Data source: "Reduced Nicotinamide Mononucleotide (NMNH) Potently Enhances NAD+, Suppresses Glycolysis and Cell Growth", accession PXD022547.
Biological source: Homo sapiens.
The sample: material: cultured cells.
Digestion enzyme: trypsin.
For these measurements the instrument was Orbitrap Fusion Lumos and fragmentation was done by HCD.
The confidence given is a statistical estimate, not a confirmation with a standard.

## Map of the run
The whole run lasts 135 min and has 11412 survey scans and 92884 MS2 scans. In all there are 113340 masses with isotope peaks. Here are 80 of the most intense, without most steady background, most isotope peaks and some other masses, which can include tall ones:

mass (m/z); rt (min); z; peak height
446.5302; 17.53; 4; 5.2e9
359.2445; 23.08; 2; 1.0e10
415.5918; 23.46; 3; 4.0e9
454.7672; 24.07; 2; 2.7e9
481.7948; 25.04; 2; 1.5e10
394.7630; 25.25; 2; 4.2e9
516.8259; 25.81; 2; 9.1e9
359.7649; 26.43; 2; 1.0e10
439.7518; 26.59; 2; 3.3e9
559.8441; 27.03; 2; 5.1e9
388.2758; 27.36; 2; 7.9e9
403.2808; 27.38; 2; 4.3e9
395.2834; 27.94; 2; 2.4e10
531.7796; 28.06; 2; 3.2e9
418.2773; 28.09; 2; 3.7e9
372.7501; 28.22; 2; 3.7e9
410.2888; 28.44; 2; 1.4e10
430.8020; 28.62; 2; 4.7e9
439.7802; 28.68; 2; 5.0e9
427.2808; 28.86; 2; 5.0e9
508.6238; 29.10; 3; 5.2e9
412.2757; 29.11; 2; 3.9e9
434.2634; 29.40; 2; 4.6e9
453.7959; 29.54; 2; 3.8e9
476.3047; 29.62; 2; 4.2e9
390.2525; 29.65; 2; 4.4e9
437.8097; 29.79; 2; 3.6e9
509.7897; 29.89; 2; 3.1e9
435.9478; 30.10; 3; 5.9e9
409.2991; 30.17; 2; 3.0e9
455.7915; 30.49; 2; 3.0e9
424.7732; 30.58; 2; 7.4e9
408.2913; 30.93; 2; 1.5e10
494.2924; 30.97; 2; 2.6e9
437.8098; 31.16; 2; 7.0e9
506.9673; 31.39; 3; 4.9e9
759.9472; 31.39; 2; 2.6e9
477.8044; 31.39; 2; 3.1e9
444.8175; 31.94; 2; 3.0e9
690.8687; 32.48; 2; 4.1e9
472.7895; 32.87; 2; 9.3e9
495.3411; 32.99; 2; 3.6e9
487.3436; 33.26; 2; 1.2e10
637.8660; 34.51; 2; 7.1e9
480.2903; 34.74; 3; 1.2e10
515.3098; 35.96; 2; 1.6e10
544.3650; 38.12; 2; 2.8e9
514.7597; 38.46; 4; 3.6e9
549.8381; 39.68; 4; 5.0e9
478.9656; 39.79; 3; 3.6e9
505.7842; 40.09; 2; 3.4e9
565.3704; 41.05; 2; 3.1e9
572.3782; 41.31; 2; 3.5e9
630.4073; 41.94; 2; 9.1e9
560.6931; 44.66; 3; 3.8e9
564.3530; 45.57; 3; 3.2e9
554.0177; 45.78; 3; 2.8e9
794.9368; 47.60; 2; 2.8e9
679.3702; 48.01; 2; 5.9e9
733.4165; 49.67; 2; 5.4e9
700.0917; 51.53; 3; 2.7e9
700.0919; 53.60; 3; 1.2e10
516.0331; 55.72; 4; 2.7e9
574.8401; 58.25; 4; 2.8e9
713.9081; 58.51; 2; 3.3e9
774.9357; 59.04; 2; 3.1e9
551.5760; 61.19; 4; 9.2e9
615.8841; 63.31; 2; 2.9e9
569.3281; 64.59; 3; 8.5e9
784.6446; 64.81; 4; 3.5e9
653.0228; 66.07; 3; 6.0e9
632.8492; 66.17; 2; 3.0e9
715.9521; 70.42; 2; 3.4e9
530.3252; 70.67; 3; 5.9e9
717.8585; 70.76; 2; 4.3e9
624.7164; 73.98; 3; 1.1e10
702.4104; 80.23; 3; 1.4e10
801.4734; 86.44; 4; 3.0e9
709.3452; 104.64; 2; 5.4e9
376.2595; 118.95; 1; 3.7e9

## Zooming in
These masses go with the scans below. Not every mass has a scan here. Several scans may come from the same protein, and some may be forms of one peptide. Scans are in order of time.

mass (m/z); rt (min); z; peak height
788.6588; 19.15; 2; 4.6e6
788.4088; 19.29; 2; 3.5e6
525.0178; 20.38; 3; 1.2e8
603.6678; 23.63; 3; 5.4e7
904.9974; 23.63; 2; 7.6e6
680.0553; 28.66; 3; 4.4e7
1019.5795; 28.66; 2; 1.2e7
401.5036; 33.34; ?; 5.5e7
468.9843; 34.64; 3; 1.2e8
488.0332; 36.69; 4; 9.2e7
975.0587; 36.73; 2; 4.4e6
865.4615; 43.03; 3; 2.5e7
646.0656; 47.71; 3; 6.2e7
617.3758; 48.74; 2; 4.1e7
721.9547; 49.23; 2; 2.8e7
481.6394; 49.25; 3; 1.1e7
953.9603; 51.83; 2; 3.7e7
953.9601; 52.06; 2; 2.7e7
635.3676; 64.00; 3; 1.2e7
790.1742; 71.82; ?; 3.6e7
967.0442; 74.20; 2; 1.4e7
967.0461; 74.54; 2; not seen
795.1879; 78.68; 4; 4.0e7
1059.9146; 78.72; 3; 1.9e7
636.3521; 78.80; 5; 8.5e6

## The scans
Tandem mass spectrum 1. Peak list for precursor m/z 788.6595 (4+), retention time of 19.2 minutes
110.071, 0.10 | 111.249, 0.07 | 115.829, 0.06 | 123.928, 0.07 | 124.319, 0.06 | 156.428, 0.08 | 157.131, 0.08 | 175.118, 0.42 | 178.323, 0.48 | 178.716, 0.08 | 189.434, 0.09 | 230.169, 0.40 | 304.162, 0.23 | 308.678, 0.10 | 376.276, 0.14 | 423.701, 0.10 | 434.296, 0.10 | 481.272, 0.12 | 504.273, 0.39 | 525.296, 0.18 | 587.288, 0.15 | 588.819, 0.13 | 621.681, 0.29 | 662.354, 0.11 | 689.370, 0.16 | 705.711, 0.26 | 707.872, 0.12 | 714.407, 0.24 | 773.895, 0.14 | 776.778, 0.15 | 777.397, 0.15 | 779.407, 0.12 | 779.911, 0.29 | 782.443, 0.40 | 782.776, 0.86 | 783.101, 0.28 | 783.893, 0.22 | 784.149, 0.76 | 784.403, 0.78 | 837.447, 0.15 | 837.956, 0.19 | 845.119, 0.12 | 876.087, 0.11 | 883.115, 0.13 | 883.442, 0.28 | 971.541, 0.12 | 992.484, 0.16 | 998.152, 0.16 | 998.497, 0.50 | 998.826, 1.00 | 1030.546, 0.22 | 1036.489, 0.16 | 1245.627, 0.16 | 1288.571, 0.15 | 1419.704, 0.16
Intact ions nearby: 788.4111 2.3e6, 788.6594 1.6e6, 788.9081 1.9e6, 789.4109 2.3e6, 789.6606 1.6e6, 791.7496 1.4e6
ID: (+229.16)-GHTHSSAEHDK(+229.16)NQSAK(+229.16)EDVTER at M+1 (confidence 90%)
Source protein: Sex comb on midleg-like protein 2 (SCML2, Q9UQR0)
Annotation: 175.118 = y1, 304.162 = y2, 504.273 = y4, 588.819 = y8^2, 621.681 = y12^3, 705.711 = y14^3, 525.296 = b3, 662.354 = b4, 1036.489 = b8, 587.288 = b9^2, 1288.571 = b10, 883.115 = b18^3, 783.893 = precursor-H2O^4, 784.149 = precursor-NH3^4, 110.071 = Imm-H, 230.169 = intact tag, 784.403 = precursor-NH3^4 iso1, 883.442 = b18^3 iso1

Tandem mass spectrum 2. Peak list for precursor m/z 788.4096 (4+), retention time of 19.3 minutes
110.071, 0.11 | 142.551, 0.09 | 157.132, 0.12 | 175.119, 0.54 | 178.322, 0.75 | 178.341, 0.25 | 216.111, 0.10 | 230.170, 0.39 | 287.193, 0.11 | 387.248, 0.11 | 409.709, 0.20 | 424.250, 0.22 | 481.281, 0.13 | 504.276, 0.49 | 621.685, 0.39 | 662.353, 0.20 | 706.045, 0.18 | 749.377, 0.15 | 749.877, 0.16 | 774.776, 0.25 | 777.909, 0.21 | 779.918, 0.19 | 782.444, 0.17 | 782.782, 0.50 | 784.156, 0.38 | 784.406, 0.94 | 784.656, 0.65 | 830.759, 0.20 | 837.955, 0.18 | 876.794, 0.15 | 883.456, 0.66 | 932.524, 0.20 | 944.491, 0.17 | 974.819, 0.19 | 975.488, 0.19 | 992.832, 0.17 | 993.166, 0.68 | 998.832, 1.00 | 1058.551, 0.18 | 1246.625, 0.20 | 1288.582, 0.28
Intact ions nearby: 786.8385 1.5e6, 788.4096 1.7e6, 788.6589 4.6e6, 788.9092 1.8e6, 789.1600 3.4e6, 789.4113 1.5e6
ID: (+229.16)-GHTHSSAEHDK(+229.16)NQSAK(+229.16)EDVTER (confidence 80%); alternatively none of these (confidence 20%)
Source protein: Sex comb on midleg-like protein 2 (SCML2, Q9UQR0), if the peptide is right
Annotation: 175.119 = y1, 504.276 = y4, 621.685 = y12^3, 287.193 = b1, 424.250 = b2, 662.353 = b4, 749.377 = b5, 1288.582 = b10, 944.491 = b13^2, 992.832 = b21^3, 1246.625 = y9-NH3, 409.709 = b6-H2O^2, 784.156 = precursor-NH3^4, 110.071 = Imm-H, 230.170 = intact tag, 784.406 = precursor-NH3^4 iso1, 784.656 = precursor-NH3^4 iso2

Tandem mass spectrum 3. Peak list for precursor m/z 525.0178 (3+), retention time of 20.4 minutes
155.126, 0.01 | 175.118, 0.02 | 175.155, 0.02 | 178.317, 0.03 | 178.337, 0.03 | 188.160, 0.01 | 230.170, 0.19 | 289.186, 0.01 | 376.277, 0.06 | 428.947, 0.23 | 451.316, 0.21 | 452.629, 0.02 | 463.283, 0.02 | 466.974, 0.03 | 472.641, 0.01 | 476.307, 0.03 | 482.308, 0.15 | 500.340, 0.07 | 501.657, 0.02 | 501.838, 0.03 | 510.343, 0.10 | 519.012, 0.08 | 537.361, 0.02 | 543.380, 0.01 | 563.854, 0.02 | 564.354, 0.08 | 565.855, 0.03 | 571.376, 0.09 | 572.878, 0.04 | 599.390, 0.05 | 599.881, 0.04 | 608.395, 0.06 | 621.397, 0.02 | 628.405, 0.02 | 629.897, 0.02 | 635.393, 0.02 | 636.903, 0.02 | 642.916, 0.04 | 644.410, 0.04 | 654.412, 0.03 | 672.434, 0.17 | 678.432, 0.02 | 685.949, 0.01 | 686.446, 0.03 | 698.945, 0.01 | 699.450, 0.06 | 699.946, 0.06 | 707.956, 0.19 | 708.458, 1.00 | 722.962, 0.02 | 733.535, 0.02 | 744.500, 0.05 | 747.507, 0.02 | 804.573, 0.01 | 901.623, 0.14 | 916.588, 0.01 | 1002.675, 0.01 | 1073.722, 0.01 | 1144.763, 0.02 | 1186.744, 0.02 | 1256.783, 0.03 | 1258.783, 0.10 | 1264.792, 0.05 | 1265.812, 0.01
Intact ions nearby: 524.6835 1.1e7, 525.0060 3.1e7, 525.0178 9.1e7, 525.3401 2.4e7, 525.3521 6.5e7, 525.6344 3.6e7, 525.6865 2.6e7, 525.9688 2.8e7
ID: unassigned

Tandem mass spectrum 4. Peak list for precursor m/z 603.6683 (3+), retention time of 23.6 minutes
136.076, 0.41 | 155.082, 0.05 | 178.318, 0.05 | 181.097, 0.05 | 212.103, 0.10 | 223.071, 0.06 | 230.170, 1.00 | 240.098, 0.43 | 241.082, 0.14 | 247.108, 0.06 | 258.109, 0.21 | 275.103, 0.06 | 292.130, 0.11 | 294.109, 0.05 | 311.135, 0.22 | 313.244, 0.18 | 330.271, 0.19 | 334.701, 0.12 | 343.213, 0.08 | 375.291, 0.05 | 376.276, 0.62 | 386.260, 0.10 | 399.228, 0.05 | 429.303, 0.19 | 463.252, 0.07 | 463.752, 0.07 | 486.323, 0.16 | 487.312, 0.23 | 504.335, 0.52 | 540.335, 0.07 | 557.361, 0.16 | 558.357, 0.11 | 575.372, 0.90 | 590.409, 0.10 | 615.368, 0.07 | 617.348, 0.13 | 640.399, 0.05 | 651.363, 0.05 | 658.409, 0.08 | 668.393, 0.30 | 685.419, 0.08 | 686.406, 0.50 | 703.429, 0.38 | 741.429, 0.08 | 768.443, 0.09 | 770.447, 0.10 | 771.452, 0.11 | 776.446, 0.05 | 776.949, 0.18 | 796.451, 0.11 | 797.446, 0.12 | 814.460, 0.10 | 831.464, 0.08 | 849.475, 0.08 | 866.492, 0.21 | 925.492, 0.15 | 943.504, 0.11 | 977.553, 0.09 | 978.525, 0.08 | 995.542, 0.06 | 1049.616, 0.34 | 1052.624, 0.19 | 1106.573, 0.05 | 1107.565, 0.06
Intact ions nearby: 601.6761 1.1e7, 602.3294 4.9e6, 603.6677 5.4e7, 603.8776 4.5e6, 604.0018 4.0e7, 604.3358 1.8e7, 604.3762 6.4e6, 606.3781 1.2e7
ID: EQAK(+229.16)QEYQAQK(+229.16) (confidence 99%)
Source protein: Small ribosomal subunit protein mS27 (MRPS27, Q92552)
Annotation: 376.276 = y1, 504.335 = y2, 575.372 = y3, 703.429 = y4, 866.492 = y5, 995.542 = y6, 776.446 = y9^2, 258.109 = b2, 686.406 = b4, 814.460 = b5, 943.504 = b6, 1106.573 = b7, 486.323 = y2-H2O, 487.312 = y2-NH3, 557.361 = y3-H2O, 685.419 = y4-H2O, 849.475 = y5-NH3, 831.464 = y10-H2O^2, 240.098 = b2-H2O, 241.082 = b2-NH3, 311.135 = b3-H2O, 668.393 = b4-H2O, 334.701 = b4-H2O^2, 796.451 = b5-H2O, 797.446 = b5-NH3, 399.228 = b5-NH3^2, 925.492 = b6-H2O, 463.252 = b6-H2O^2, 658.409 = a4, 292.130 = internal-YQ, 429.303 = internal-AK(+229.16), 615.368 = internal-K(+229.16)QE, 136.076 = Imm-Y, 230.170 = intact tag, 463.752 = b6-H2O^2 iso1

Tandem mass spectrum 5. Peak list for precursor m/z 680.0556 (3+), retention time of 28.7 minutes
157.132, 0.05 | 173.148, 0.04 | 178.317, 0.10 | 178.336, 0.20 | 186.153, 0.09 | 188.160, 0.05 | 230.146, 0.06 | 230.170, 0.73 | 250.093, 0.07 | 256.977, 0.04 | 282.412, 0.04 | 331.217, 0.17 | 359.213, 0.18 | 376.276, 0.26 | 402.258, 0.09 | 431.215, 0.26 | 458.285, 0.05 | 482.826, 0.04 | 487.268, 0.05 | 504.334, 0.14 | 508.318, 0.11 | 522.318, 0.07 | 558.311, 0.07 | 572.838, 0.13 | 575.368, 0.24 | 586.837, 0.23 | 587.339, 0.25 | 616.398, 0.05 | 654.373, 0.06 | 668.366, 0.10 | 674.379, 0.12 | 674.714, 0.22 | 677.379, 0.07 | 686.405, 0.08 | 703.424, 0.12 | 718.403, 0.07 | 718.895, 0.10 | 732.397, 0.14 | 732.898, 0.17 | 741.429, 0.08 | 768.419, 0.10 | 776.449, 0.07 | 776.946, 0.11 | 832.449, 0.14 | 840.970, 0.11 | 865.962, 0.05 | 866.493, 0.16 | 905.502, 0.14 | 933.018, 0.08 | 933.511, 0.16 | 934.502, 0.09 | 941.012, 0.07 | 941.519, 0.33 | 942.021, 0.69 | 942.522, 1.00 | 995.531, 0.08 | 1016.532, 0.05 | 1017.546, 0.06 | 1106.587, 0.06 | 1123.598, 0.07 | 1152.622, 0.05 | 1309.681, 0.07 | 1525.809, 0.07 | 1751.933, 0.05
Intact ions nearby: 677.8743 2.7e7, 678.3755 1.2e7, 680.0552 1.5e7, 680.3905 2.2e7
Against scan 4, this peptide measures about 229.16 Da heavier. Shared peaks include scan 4's y1, y2, y3, y4, y5, y6 and y9^2. Shifted by that mass: scan 4's b2 to 487.268.
ID: (+229.16)-EQAK(+229.16)QEYQAQK(+229.16) (confidence 99%)
Source protein: Small ribosomal subunit protein mS27 (MRPS27, Q92552)
Annotation: 376.276 = y1, 504.334 = y2, 575.368 = y3, 703.424 = y4, 866.493 = y5, 995.531 = y6, 1123.598 = y7, 776.449 = y9^2, 359.213 = b1, 487.268 = b2, 558.311 = b3, 458.285 = b4^2, 522.318 = b5^2, 586.837 = b6^2, 668.366 = b7^2, 732.397 = b8^2, 686.405 = y4-NH3, 1106.587 = y7-NH3, 331.217 = a1, 674.379 = precursor-NH3^3, 230.170 = intact tag, 587.339 = b6^2 iso1, 674.714 = precursor-NH3^3 iso1, 732.898 = b8^2 iso1, 776.946 = y9^2 iso1

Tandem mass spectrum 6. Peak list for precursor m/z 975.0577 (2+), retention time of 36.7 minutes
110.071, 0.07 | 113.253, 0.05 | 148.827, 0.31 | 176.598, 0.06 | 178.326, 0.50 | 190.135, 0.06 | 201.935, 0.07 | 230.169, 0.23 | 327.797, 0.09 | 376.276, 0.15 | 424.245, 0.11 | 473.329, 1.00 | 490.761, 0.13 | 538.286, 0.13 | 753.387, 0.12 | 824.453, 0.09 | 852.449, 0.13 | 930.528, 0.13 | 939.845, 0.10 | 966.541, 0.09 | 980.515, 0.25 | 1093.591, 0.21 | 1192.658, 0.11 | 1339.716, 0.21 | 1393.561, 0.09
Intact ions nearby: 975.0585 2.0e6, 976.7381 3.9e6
ID: (+229.16)-GHNTNVGAIVFHPK(+229.16) (confidence 99%)
Source protein: U4/U6 small nuclear ribonucleoprotein Prp4 (PRPF4, O43172)
Annotation: 376.276 = y1, 473.329 = y2, 424.245 = b2, 538.286 = b3, 753.387 = b5, 852.449 = b6, 980.515 = b8, 490.761 = b8^2, 1093.591 = b9, 1192.658 = b10, 1339.716 = b11, 824.453 = a6, 966.541 = precursor-NH3^2, 110.071 = Imm-H, 230.169 = intact tag

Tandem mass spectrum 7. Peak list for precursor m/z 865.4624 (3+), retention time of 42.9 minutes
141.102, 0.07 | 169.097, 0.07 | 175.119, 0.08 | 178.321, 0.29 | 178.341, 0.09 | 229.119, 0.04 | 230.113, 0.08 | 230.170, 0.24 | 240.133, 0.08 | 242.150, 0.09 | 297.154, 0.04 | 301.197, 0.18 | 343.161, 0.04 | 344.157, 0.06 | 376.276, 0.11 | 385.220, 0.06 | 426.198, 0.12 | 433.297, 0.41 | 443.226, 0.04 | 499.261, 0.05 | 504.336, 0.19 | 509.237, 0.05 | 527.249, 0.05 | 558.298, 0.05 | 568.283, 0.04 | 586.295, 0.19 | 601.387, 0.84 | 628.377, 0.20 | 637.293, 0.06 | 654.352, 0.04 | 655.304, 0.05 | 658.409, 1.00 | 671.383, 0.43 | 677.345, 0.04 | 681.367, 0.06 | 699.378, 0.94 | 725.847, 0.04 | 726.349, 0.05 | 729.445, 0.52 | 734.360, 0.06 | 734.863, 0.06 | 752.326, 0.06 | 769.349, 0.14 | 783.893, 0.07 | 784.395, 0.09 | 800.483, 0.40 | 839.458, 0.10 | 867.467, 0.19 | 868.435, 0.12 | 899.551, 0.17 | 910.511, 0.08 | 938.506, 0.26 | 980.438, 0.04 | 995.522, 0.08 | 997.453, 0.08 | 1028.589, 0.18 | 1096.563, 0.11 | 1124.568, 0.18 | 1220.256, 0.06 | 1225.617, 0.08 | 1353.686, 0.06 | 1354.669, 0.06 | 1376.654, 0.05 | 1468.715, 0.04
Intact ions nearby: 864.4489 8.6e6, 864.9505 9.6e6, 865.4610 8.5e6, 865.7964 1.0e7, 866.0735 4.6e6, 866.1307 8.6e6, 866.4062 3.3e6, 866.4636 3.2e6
ID: RVENSIPAAGETQNVEVAAGPAGK(+229.16) (confidence 99%)
Source protein: Spliceosome associated factor 3, U4/U6 recycling protein (SART3, Q15020)
Annotation: 376.276 = y1, 433.297 = y2, 504.336 = y3, 601.387 = y4, 301.197 = y4^2, 658.409 = y5, 729.445 = y6, 800.483 = y7, 899.551 = y8, 1028.589 = y9, 385.220 = b3, 499.261 = b4, 586.295 = b5, 699.378 = b6, 867.467 = b8, 938.506 = b9, 995.522 = b10, 1124.568 = b11, 1225.617 = b12, 1353.686 = b13, 677.345 = b13^2, 734.360 = b14^2, 783.893 = b15^2, 568.283 = b5-H2O, 681.367 = b6-H2O, 725.847 = b14-NH3^2, 558.298 = a5, 671.383 = a6, 910.511 = a9, 141.102 = internal-PA-CO, 169.097 = internal-PA, 229.119 = internal-VE, 230.113 = internal-TQ, 240.133 = internal-PAA, 242.150 = internal-VAA, 297.154 = internal-PAAG, 343.161 = internal-VEN, 344.157 = internal-TQN, 426.198 = internal-PAAGE, 443.226 = internal-TQNV, 527.249 = internal-PAAGET, 230.170 = intact tag, 726.349 = b14-NH3^2 iso1, 734.863 = b14^2 iso1, 784.395 = b15^2 iso1

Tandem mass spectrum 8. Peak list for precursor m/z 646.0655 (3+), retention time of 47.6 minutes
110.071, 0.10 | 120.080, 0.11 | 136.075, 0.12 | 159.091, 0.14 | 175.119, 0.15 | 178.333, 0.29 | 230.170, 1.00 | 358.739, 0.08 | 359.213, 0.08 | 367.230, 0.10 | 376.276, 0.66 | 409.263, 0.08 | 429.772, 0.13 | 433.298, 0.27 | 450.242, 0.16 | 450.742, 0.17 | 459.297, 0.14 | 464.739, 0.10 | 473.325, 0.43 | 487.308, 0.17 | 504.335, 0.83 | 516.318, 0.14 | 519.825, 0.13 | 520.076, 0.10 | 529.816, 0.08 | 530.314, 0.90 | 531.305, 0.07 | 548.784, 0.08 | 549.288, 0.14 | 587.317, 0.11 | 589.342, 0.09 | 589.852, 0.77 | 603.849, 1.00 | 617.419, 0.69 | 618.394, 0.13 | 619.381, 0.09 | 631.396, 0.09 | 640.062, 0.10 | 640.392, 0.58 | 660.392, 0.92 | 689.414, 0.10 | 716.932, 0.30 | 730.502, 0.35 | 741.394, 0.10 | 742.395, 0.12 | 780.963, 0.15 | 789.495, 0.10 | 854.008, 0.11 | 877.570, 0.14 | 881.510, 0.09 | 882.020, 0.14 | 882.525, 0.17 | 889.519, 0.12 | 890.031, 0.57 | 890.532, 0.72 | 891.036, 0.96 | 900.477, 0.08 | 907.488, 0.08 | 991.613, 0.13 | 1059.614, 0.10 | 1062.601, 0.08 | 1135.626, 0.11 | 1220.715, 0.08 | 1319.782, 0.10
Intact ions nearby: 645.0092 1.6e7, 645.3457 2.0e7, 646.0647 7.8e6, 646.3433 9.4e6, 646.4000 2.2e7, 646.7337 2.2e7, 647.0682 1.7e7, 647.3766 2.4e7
ID: (+229.16)-EK(+229.16)TQNFLIQK(+229.16) (confidence 99%)
Source protein: B-cell lymphoma/leukemia 10 (BCL10, O95999)
Annotation: 376.276 = y1, 504.335 = y2, 617.419 = y3, 730.502 = y4, 877.570 = y5, 991.613 = y6, 1220.715 = y8, 789.495 = y9^2, 359.213 = b1, 358.739 = b2^2, 409.263 = b3^2, 1059.614 = b5, 530.314 = b5^2, 603.849 = b6^2, 1319.782 = b7, 660.392 = b7^2, 716.932 = b8^2, 780.963 = b9^2, 487.308 = y2-NH3, 640.062 = precursor-H2O^3, 640.392 = precursor-NH3^3, 120.080 = Imm-F, 230.170 = intact tag
Further peaks fit a co-eluting peptide: (+229.16)-HYGPGWVSMANAGK(+229.16) (3+), giving 433.298 = y2, 587.317 = b3, 689.414 = y5, 741.394 = b5, 907.488 = y7

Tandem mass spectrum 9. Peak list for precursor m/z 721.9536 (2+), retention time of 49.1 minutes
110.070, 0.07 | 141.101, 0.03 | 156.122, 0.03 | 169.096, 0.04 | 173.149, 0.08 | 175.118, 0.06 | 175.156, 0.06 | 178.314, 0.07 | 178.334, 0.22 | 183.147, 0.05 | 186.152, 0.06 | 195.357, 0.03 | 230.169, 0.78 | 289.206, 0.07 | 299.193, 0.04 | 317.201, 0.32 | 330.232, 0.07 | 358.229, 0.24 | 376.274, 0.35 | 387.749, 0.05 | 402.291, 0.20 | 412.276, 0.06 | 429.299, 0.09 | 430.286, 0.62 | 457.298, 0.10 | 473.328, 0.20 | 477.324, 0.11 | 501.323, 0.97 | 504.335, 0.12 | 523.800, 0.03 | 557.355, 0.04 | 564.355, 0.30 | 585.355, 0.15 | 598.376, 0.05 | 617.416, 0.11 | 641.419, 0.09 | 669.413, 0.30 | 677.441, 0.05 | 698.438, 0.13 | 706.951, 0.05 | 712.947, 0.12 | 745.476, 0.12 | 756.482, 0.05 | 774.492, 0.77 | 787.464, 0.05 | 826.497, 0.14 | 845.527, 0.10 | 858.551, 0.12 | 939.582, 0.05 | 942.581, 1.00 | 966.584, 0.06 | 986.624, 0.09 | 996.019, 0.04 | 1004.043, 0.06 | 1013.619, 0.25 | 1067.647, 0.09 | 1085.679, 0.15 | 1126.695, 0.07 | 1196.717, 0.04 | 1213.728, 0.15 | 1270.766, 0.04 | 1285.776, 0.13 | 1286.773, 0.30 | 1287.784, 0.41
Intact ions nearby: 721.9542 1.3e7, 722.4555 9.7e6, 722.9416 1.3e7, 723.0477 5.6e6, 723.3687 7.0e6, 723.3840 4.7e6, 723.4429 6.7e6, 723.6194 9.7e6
ID: (+229.16)-SLAPAPLSTK(+229.16) (confidence 99%)
Source protein: Pituitary homeobox 1 (PITX1, P78337)
Annotation: 376.274 = y1, 477.324 = y2, 564.355 = y3, 677.441 = y4, 774.492 = y5, 387.749 = y5^2, 845.527 = y6, 942.581 = y7, 1013.619 = y8, 1126.695 = y9, 317.201 = b1, 430.286 = b2, 501.323 = b3, 598.376 = b4, 669.413 = b5, 966.584 = b8, 756.482 = y5-H2O, 412.276 = b2-H2O, 289.206 = a1, 402.291 = a2, 473.328 = a3, 641.419 = a5, 712.947 = precursor-H2O^2, 141.101 = internal-AP-CO, 169.096 = internal-AP, 230.169 = intact tag

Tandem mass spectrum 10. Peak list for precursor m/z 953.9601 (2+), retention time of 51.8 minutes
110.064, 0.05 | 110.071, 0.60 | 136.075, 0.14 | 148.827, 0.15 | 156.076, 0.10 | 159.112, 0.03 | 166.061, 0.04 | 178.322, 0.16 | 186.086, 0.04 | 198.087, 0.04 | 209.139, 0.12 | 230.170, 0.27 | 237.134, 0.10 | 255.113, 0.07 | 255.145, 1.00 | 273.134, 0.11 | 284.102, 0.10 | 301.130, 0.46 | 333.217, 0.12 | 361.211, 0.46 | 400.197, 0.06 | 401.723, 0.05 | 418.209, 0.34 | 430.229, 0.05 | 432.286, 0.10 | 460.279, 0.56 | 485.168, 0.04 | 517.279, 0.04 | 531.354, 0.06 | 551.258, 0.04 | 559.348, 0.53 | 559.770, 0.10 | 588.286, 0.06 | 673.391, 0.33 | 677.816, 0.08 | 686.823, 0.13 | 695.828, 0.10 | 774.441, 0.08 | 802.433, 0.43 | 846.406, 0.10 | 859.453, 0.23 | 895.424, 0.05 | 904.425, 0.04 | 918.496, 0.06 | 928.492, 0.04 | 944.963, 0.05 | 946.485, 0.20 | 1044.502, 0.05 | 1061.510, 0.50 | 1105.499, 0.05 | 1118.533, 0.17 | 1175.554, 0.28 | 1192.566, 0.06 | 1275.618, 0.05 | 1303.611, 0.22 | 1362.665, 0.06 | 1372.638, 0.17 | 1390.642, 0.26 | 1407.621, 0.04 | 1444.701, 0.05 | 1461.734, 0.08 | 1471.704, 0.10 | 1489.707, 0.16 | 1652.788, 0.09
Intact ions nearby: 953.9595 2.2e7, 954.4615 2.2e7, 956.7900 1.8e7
ID: (+229.16)-MVVNEGSDGGQSVYHV (confidence 99%)
Source protein: Adenosine 5'-monophosphoramidase HINT1 (HINT1, P49773)
Annotation: 255.145 = y2, 418.209 = y3, 517.279 = y4, 846.406 = y8, 1105.499 = y11, 361.211 = b1, 460.279 = b2, 559.348 = b3, 673.391 = b4, 802.433 = b5, 859.453 = b6, 946.485 = b7, 1061.510 = b8, 1118.533 = b9, 1175.554 = b10, 1303.611 = b11, 1390.642 = b12, 1489.707 = b13, 1652.788 = b14, 895.424 = b15^2, 237.134 = y2-H2O, 400.197 = y3-H2O, 1372.638 = b12-H2O, 1471.704 = b13-H2O, 333.217 = a1, 432.286 = a2, 531.354 = a3, 774.441 = a5, 918.496 = a7, 1275.618 = a11, 944.963 = precursor-H2O^2, 186.086 = internal-GQ, 273.134 = internal-YH-CO, 301.130 = internal-YH, 110.071 = Imm-H, 136.075 = Imm-Y, 230.170 = intact tag

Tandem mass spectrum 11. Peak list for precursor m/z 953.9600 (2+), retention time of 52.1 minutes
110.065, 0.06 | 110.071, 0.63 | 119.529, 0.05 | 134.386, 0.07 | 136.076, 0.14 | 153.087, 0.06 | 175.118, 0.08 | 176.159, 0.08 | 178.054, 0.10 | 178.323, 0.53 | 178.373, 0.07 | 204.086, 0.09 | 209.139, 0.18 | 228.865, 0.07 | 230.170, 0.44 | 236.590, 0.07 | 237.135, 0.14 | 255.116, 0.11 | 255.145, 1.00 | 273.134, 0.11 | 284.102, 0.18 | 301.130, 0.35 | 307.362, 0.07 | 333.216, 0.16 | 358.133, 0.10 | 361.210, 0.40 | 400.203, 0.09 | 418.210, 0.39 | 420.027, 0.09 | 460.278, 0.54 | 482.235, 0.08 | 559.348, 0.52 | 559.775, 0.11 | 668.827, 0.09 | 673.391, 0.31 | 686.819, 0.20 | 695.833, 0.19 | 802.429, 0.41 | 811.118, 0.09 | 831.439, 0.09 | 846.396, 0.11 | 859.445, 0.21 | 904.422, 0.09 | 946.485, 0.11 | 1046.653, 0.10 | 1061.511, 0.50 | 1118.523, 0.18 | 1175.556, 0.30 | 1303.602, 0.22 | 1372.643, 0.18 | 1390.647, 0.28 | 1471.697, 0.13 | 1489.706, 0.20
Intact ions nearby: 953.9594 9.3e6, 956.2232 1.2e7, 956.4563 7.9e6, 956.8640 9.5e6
Same precursor as scan 10 and at about the same time. Shared peaks include scan 10's b8, b9, b10, b11, b12, b13, y2 and y3.
ID: (+229.16)-MVVNEGSDGGQSVYHV (confidence 99%)
Source protein: Adenosine 5'-monophosphoramidase HINT1 (HINT1, P49773)
Annotation: 255.145 = y2, 418.210 = y3, 361.210 = b1, 460.278 = b2, 559.348 = b3, 673.391 = b4, 802.429 = b5, 859.445 = b6, 946.485 = b7, 1061.511 = b8, 1118.523 = b9, 1175.556 = b10, 1303.602 = b11, 1390.647 = b12, 1489.706 = b13, 237.135 = y2-H2O, 1372.643 = b12-H2O, 1471.697 = b13-H2O, 333.216 = a1, 273.134 = internal-YH-CO, 301.130 = internal-YH, 358.133 = internal-DGGQ, 110.071 = Imm-H, 136.076 = Imm-Y, 230.170 = intact tag

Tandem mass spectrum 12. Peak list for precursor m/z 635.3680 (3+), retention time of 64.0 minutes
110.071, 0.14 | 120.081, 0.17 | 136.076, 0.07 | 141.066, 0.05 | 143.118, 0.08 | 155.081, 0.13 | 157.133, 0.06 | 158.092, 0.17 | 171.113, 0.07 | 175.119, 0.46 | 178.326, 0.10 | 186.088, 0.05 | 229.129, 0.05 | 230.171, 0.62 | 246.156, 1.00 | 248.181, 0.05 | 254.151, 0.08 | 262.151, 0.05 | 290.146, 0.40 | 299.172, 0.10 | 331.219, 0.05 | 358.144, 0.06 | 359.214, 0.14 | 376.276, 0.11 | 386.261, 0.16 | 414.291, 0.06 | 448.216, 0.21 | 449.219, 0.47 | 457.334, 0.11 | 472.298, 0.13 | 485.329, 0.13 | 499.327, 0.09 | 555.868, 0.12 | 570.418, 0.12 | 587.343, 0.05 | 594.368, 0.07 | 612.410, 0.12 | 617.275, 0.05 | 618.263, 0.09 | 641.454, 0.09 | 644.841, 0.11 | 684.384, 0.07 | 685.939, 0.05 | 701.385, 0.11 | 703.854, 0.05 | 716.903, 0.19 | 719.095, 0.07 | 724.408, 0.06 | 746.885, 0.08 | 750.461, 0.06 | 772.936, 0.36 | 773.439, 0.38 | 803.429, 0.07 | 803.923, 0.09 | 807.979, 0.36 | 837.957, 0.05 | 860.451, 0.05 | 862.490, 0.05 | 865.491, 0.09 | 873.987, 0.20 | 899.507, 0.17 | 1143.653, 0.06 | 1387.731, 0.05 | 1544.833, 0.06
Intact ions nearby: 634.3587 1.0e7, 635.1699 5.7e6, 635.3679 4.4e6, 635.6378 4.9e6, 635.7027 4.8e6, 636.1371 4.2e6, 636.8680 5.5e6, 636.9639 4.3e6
ID: (+229.16)-EIPAK(+229.16)IIFEDDR (confidence 99%)
Source protein: Adenosine 5'-monophosphoramidase HINT1 (HINT1, P49773)
Annotation: 175.119 = y1, 290.146 = y2, 716.903 = y10^2, 773.439 = y11^2, 359.214 = b1, 472.298 = b2, 499.327 = b5^2, 555.868 = b6^2, 612.410 = b7^2, 685.939 = b8^2, 750.461 = b9^2, 807.979 = b10^2, 865.491 = b11^2, 158.092 = y1-NH3, 331.219 = a1, 120.081 = Imm-F, 230.171 = intact tag

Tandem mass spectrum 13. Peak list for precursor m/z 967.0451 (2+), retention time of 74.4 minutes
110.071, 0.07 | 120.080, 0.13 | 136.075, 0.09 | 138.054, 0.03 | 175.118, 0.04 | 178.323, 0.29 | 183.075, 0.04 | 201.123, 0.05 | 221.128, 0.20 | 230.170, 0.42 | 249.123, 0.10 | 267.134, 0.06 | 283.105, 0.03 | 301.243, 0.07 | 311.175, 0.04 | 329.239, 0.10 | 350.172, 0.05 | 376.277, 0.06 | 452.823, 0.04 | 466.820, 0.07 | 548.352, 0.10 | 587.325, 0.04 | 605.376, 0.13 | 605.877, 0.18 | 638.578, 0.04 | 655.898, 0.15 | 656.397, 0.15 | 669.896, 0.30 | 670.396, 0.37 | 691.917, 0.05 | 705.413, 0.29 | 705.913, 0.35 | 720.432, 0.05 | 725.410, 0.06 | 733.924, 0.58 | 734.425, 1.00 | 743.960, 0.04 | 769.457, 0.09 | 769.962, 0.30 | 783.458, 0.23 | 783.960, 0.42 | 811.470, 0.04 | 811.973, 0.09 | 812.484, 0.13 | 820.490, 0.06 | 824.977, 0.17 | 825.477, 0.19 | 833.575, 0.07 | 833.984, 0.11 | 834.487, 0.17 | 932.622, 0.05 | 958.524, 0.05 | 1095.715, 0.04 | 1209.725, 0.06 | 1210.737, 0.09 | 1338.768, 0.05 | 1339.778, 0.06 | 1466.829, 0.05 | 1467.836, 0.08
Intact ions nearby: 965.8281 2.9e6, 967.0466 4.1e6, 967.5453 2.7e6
ID: (+229.16)-VFK(+229.16)VYNEAGVTFT (confidence 99%)
Source protein: Glutamate dehydrogenase 1, mitochondrial (GLUD1, P00367)
Annotation: 267.134 = y2, 329.239 = b1, 833.575 = b3, 932.622 = b4, 1095.715 = b5, 1209.725 = b6, 605.376 = b6^2, 1338.768 = b7, 669.896 = b7^2, 705.413 = b8^2, 1466.829 = b9, 733.924 = b9^2, 783.458 = b10^2, 833.984 = b11^2, 249.123 = y2-H2O, 350.172 = y3-H2O, 725.410 = b9-NH3^2, 824.977 = b11-H2O^2, 825.477 = b11-NH3^2, 301.243 = a1, 958.524 = precursor-NH3^2, 120.080 = Imm-F, 136.075 = Imm-Y, 230.170 = intact tag, 605.877 = b6^2 iso1, 670.396 = b7^2 iso1, 705.913 = b8^2 iso1, 734.425 = b9^2 iso1, 783.960 = b10^2 iso1, 834.487 = b11^2 iso1, 1339.778 = b7 iso1, 1467.836 = b9 iso1

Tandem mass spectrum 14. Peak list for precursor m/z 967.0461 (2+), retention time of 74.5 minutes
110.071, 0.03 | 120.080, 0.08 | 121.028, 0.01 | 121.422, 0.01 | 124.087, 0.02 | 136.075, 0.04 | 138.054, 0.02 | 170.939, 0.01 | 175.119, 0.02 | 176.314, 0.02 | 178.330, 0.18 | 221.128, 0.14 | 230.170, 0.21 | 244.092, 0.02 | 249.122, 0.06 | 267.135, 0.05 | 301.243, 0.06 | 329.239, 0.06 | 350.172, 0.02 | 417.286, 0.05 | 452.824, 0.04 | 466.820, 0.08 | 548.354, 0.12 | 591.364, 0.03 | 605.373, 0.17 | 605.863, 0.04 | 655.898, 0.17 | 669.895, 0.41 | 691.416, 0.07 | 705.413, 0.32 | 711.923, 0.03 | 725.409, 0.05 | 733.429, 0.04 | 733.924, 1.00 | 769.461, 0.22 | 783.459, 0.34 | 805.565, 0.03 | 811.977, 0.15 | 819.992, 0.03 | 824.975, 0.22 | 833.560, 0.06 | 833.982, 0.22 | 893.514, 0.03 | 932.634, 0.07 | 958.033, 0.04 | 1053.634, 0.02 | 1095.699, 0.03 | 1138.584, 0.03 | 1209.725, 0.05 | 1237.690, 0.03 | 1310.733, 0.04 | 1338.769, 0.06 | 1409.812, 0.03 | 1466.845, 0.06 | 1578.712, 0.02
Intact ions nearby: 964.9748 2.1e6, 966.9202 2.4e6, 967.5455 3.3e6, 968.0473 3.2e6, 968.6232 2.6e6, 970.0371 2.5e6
The same precursor as scan 13 and at about the same time. Shared peaks include that scan's b6^2, b7^2, b8^2, b9, b9^2, b10^2, b11^2 and y2.
ID: (+229.16)-VFK(+229.16)VYNEAGVTFT (confidence 99%)
Source protein: Glutamate dehydrogenase 1, mitochondrial (GLUD1, P00367)
Annotation: 267.135 = y2, 329.239 = b1, 833.560 = b3, 932.634 = b4, 1095.699 = b5, 605.373 = b6^2, 669.895 = b7^2, 1409.812 = b8, 705.413 = b8^2, 1466.845 = b9, 733.924 = b9^2, 783.459 = b10^2, 833.982 = b11^2, 249.122 = y2-H2O, 350.172 = y3-H2O, 725.409 = b9-NH3^2, 824.975 = b11-H2O^2, 301.243 = a1, 805.565 = a3, 958.033 = precursor-H2O^2, 244.092 = internal-NE, 120.080 = Imm-F, 136.075 = Imm-Y, 230.170 = intact tag

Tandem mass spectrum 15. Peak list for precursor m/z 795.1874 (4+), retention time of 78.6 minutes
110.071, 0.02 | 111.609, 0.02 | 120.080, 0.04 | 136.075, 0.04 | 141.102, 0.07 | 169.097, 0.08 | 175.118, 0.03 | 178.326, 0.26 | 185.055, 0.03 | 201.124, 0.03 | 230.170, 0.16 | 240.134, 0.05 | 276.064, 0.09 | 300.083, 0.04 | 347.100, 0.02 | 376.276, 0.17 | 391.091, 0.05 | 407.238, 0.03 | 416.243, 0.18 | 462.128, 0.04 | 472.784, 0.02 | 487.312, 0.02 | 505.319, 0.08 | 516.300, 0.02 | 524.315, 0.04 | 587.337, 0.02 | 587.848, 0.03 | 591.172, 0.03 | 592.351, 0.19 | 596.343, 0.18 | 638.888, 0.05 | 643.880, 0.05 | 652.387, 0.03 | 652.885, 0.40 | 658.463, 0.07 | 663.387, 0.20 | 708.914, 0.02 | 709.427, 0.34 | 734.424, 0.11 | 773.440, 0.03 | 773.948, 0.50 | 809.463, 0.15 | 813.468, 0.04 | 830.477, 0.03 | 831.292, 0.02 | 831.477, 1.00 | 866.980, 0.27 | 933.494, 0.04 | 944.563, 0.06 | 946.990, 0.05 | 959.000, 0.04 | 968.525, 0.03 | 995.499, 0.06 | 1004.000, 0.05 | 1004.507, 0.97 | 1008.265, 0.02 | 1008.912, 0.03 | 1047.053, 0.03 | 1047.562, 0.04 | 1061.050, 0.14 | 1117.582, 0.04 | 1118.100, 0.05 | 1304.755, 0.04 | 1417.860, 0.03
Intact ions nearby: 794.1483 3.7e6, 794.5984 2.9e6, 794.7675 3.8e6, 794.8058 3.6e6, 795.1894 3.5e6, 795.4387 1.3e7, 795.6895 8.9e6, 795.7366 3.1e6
ID: (+229.16)-AK(+229.16)PYEGSILEADC(+57.02)DILIPAASEK(+229.16) (confidence 99%)
Source protein: Glutamate dehydrogenase 1, mitochondrial (GLUD1, P00367)
Annotation: 376.276 = y1, 505.319 = y2, 592.351 = y3, 663.387 = y4, 734.424 = y5, 831.477 = y6, 416.243 = y6^2, 944.563 = y7, 472.784 = y7^2, 658.463 = b2, 524.315 = b5^2, 596.343 = b7^2, 1304.755 = b8, 652.885 = b8^2, 709.427 = b9^2, 773.948 = b10^2, 809.463 = b11^2, 866.980 = b12^2, 946.990 = b13^2, 1004.507 = b14^2, 1061.050 = b15^2, 487.312 = y2-H2O, 813.468 = y6-H2O, 407.238 = y6-H2O^2, 587.337 = b7-H2O^2, 643.880 = b8-H2O^2, 995.499 = b14-H2O^2, 141.102 = internal-PA-CO, 169.097 = internal-PA, 201.124 = internal-SI, 240.134 = internal-PAA, 276.064 = internal-DC(+57.02), 347.100 = internal-ADC(+57.02), 391.091 = internal-DC(+57.02)D, 462.128 = internal-ADC(+57.02)D, 136.075 = Imm-Y, 230.170 = intact tag

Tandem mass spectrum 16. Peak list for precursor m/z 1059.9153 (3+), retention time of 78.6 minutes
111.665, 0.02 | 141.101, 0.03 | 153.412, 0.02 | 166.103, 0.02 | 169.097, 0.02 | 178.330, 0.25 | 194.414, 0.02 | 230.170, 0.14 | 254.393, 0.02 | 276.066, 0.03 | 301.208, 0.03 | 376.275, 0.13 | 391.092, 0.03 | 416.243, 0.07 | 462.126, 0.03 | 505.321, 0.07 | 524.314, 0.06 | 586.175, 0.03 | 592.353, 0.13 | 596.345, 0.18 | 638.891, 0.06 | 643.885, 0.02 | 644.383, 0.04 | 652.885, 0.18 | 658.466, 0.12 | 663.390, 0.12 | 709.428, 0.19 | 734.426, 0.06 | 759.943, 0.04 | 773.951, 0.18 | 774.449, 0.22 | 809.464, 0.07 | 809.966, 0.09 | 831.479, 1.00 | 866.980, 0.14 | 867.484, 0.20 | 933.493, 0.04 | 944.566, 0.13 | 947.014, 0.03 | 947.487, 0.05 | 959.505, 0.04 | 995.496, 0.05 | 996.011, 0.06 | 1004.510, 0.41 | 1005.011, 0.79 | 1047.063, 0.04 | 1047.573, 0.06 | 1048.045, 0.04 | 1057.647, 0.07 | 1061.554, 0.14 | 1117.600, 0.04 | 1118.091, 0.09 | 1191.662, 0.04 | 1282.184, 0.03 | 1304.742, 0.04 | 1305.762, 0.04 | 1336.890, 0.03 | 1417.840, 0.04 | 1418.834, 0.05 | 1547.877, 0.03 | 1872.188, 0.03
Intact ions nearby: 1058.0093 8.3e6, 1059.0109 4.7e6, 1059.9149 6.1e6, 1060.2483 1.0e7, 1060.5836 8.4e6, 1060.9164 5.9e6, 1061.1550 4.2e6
Same neutral mass as scan 15, at another charge and at about the same time. Recurring here: scan 15's y1, y2, y3, y4, y5, y6, y6^2 and y7.
ID: (+229.16)-AK(+229.16)PYEGSILEADC(+57.02)DILIPAASEK(+229.16) (confidence 99%)
Source protein: Glutamate dehydrogenase 1, mitochondrial (GLUD1, P00367)
Annotation: 376.275 = y1, 505.321 = y2, 592.353 = y3, 663.390 = y4, 734.426 = y5, 831.479 = y6, 416.243 = y6^2, 944.566 = y7, 1057.647 = y8, 301.208 = b1, 658.466 = b2, 524.314 = b5^2, 1191.662 = b7, 596.345 = b7^2, 652.885 = b8^2, 1417.840 = b9, 709.428 = b9^2, 773.951 = b10^2, 809.464 = b11^2, 866.980 = b12^2, 1004.510 = b14^2, 1117.600 = b16^2, 643.885 = b8-H2O^2, 644.383 = b8-NH3^2, 995.496 = b14-H2O^2, 996.011 = b14-NH3^2, 141.101 = internal-PA-CO, 169.097 = internal-PA, 276.066 = internal-DC(+57.02), 391.092 = internal-DC(+57.02)D, 462.126 = internal-ADC(+57.02)D, 230.170 = intact tag, 774.449 = b10^2 iso1, 809.966 = b11^2 iso1, 867.484 = b12^2 iso1, 1005.011 = b14^2 iso1, 1418.834 = b9 iso1

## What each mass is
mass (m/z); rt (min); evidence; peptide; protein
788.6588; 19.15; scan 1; (+229.16)-GHTHSSAEHDK(+229.16)NQSAK(+229.16)EDVTER at M+1; SCML2
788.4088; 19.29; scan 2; (+229.16)-GHTHSSAEHDK(+229.16)NQSAK(+229.16)EDVTER (uncertain); SCML2, if the peptide is right
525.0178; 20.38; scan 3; unassigned; -
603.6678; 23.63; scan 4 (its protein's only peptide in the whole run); EQAK(+229.16)QEYQAQK(+229.16); MRPS27 (rests on one peptide)
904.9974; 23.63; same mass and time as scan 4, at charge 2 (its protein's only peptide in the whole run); EQAK(+229.16)QEYQAQK(+229.16); MRPS27 (rests on one peptide)
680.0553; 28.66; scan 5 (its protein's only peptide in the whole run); (+229.16)-EQAK(+229.16)QEYQAQK(+229.16); MRPS27 (rests on one peptide)
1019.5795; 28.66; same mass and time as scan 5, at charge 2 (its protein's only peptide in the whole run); (+229.16)-EQAK(+229.16)QEYQAQK(+229.16); MRPS27 (rests on one peptide)
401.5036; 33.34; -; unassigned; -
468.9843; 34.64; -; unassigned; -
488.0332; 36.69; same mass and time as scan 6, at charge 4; (+229.16)-GHNTNVGAIVFHPK(+229.16); PRPF4
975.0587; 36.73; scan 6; (+229.16)-GHNTNVGAIVFHPK(+229.16); PRPF4
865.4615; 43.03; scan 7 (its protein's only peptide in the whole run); RVENSIPAAGETQNVEVAAGPAGK(+229.16); SART3 (rests on one peptide)
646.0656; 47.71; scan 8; (+229.16)-EK(+229.16)TQNFLIQK(+229.16); BCL10
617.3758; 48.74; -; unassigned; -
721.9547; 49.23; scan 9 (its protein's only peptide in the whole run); (+229.16)-SLAPAPLSTK(+229.16); PITX1 (rests on one peptide)
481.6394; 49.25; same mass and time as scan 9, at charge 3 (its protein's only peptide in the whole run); (+229.16)-SLAPAPLSTK(+229.16); PITX1 (rests on one peptide)
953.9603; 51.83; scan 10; (+229.16)-MVVNEGSDGGQSVYHV; HINT1
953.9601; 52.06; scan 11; (+229.16)-MVVNEGSDGGQSVYHV; HINT1
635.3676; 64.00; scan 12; (+229.16)-EIPAK(+229.16)IIFEDDR; HINT1
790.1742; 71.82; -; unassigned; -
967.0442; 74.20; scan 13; (+229.16)-VFK(+229.16)VYNEAGVTFT; GLUD1
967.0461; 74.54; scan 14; (+229.16)-VFK(+229.16)VYNEAGVTFT; GLUD1
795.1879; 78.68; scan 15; (+229.16)-AK(+229.16)PYEGSILEADC(+57.02)DILIPAASEK(+229.16); GLUD1
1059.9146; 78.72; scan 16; (+229.16)-AK(+229.16)PYEGSILEADC(+57.02)DILIPAASEK(+229.16); GLUD1
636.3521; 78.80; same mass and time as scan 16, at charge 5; (+229.16)-AK(+229.16)PYEGSILEADC(+57.02)DILIPAASEK(+229.16); GLUD1

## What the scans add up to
- Scans 10, 11 and 12: 2 peptides of Adenosine 5'-monophosphoramidase HINT1 (HINT1, P49773). These scans cover residues 26-37 and 96-111 of its 126 residues.
- Scans 13, 14, 15 and 16: 2 peptides of Glutamate dehydrogenase 1, mitochondrial (GLUD1, P00367). These scans cover residues 364-386 and 546-558 of its 558 residues.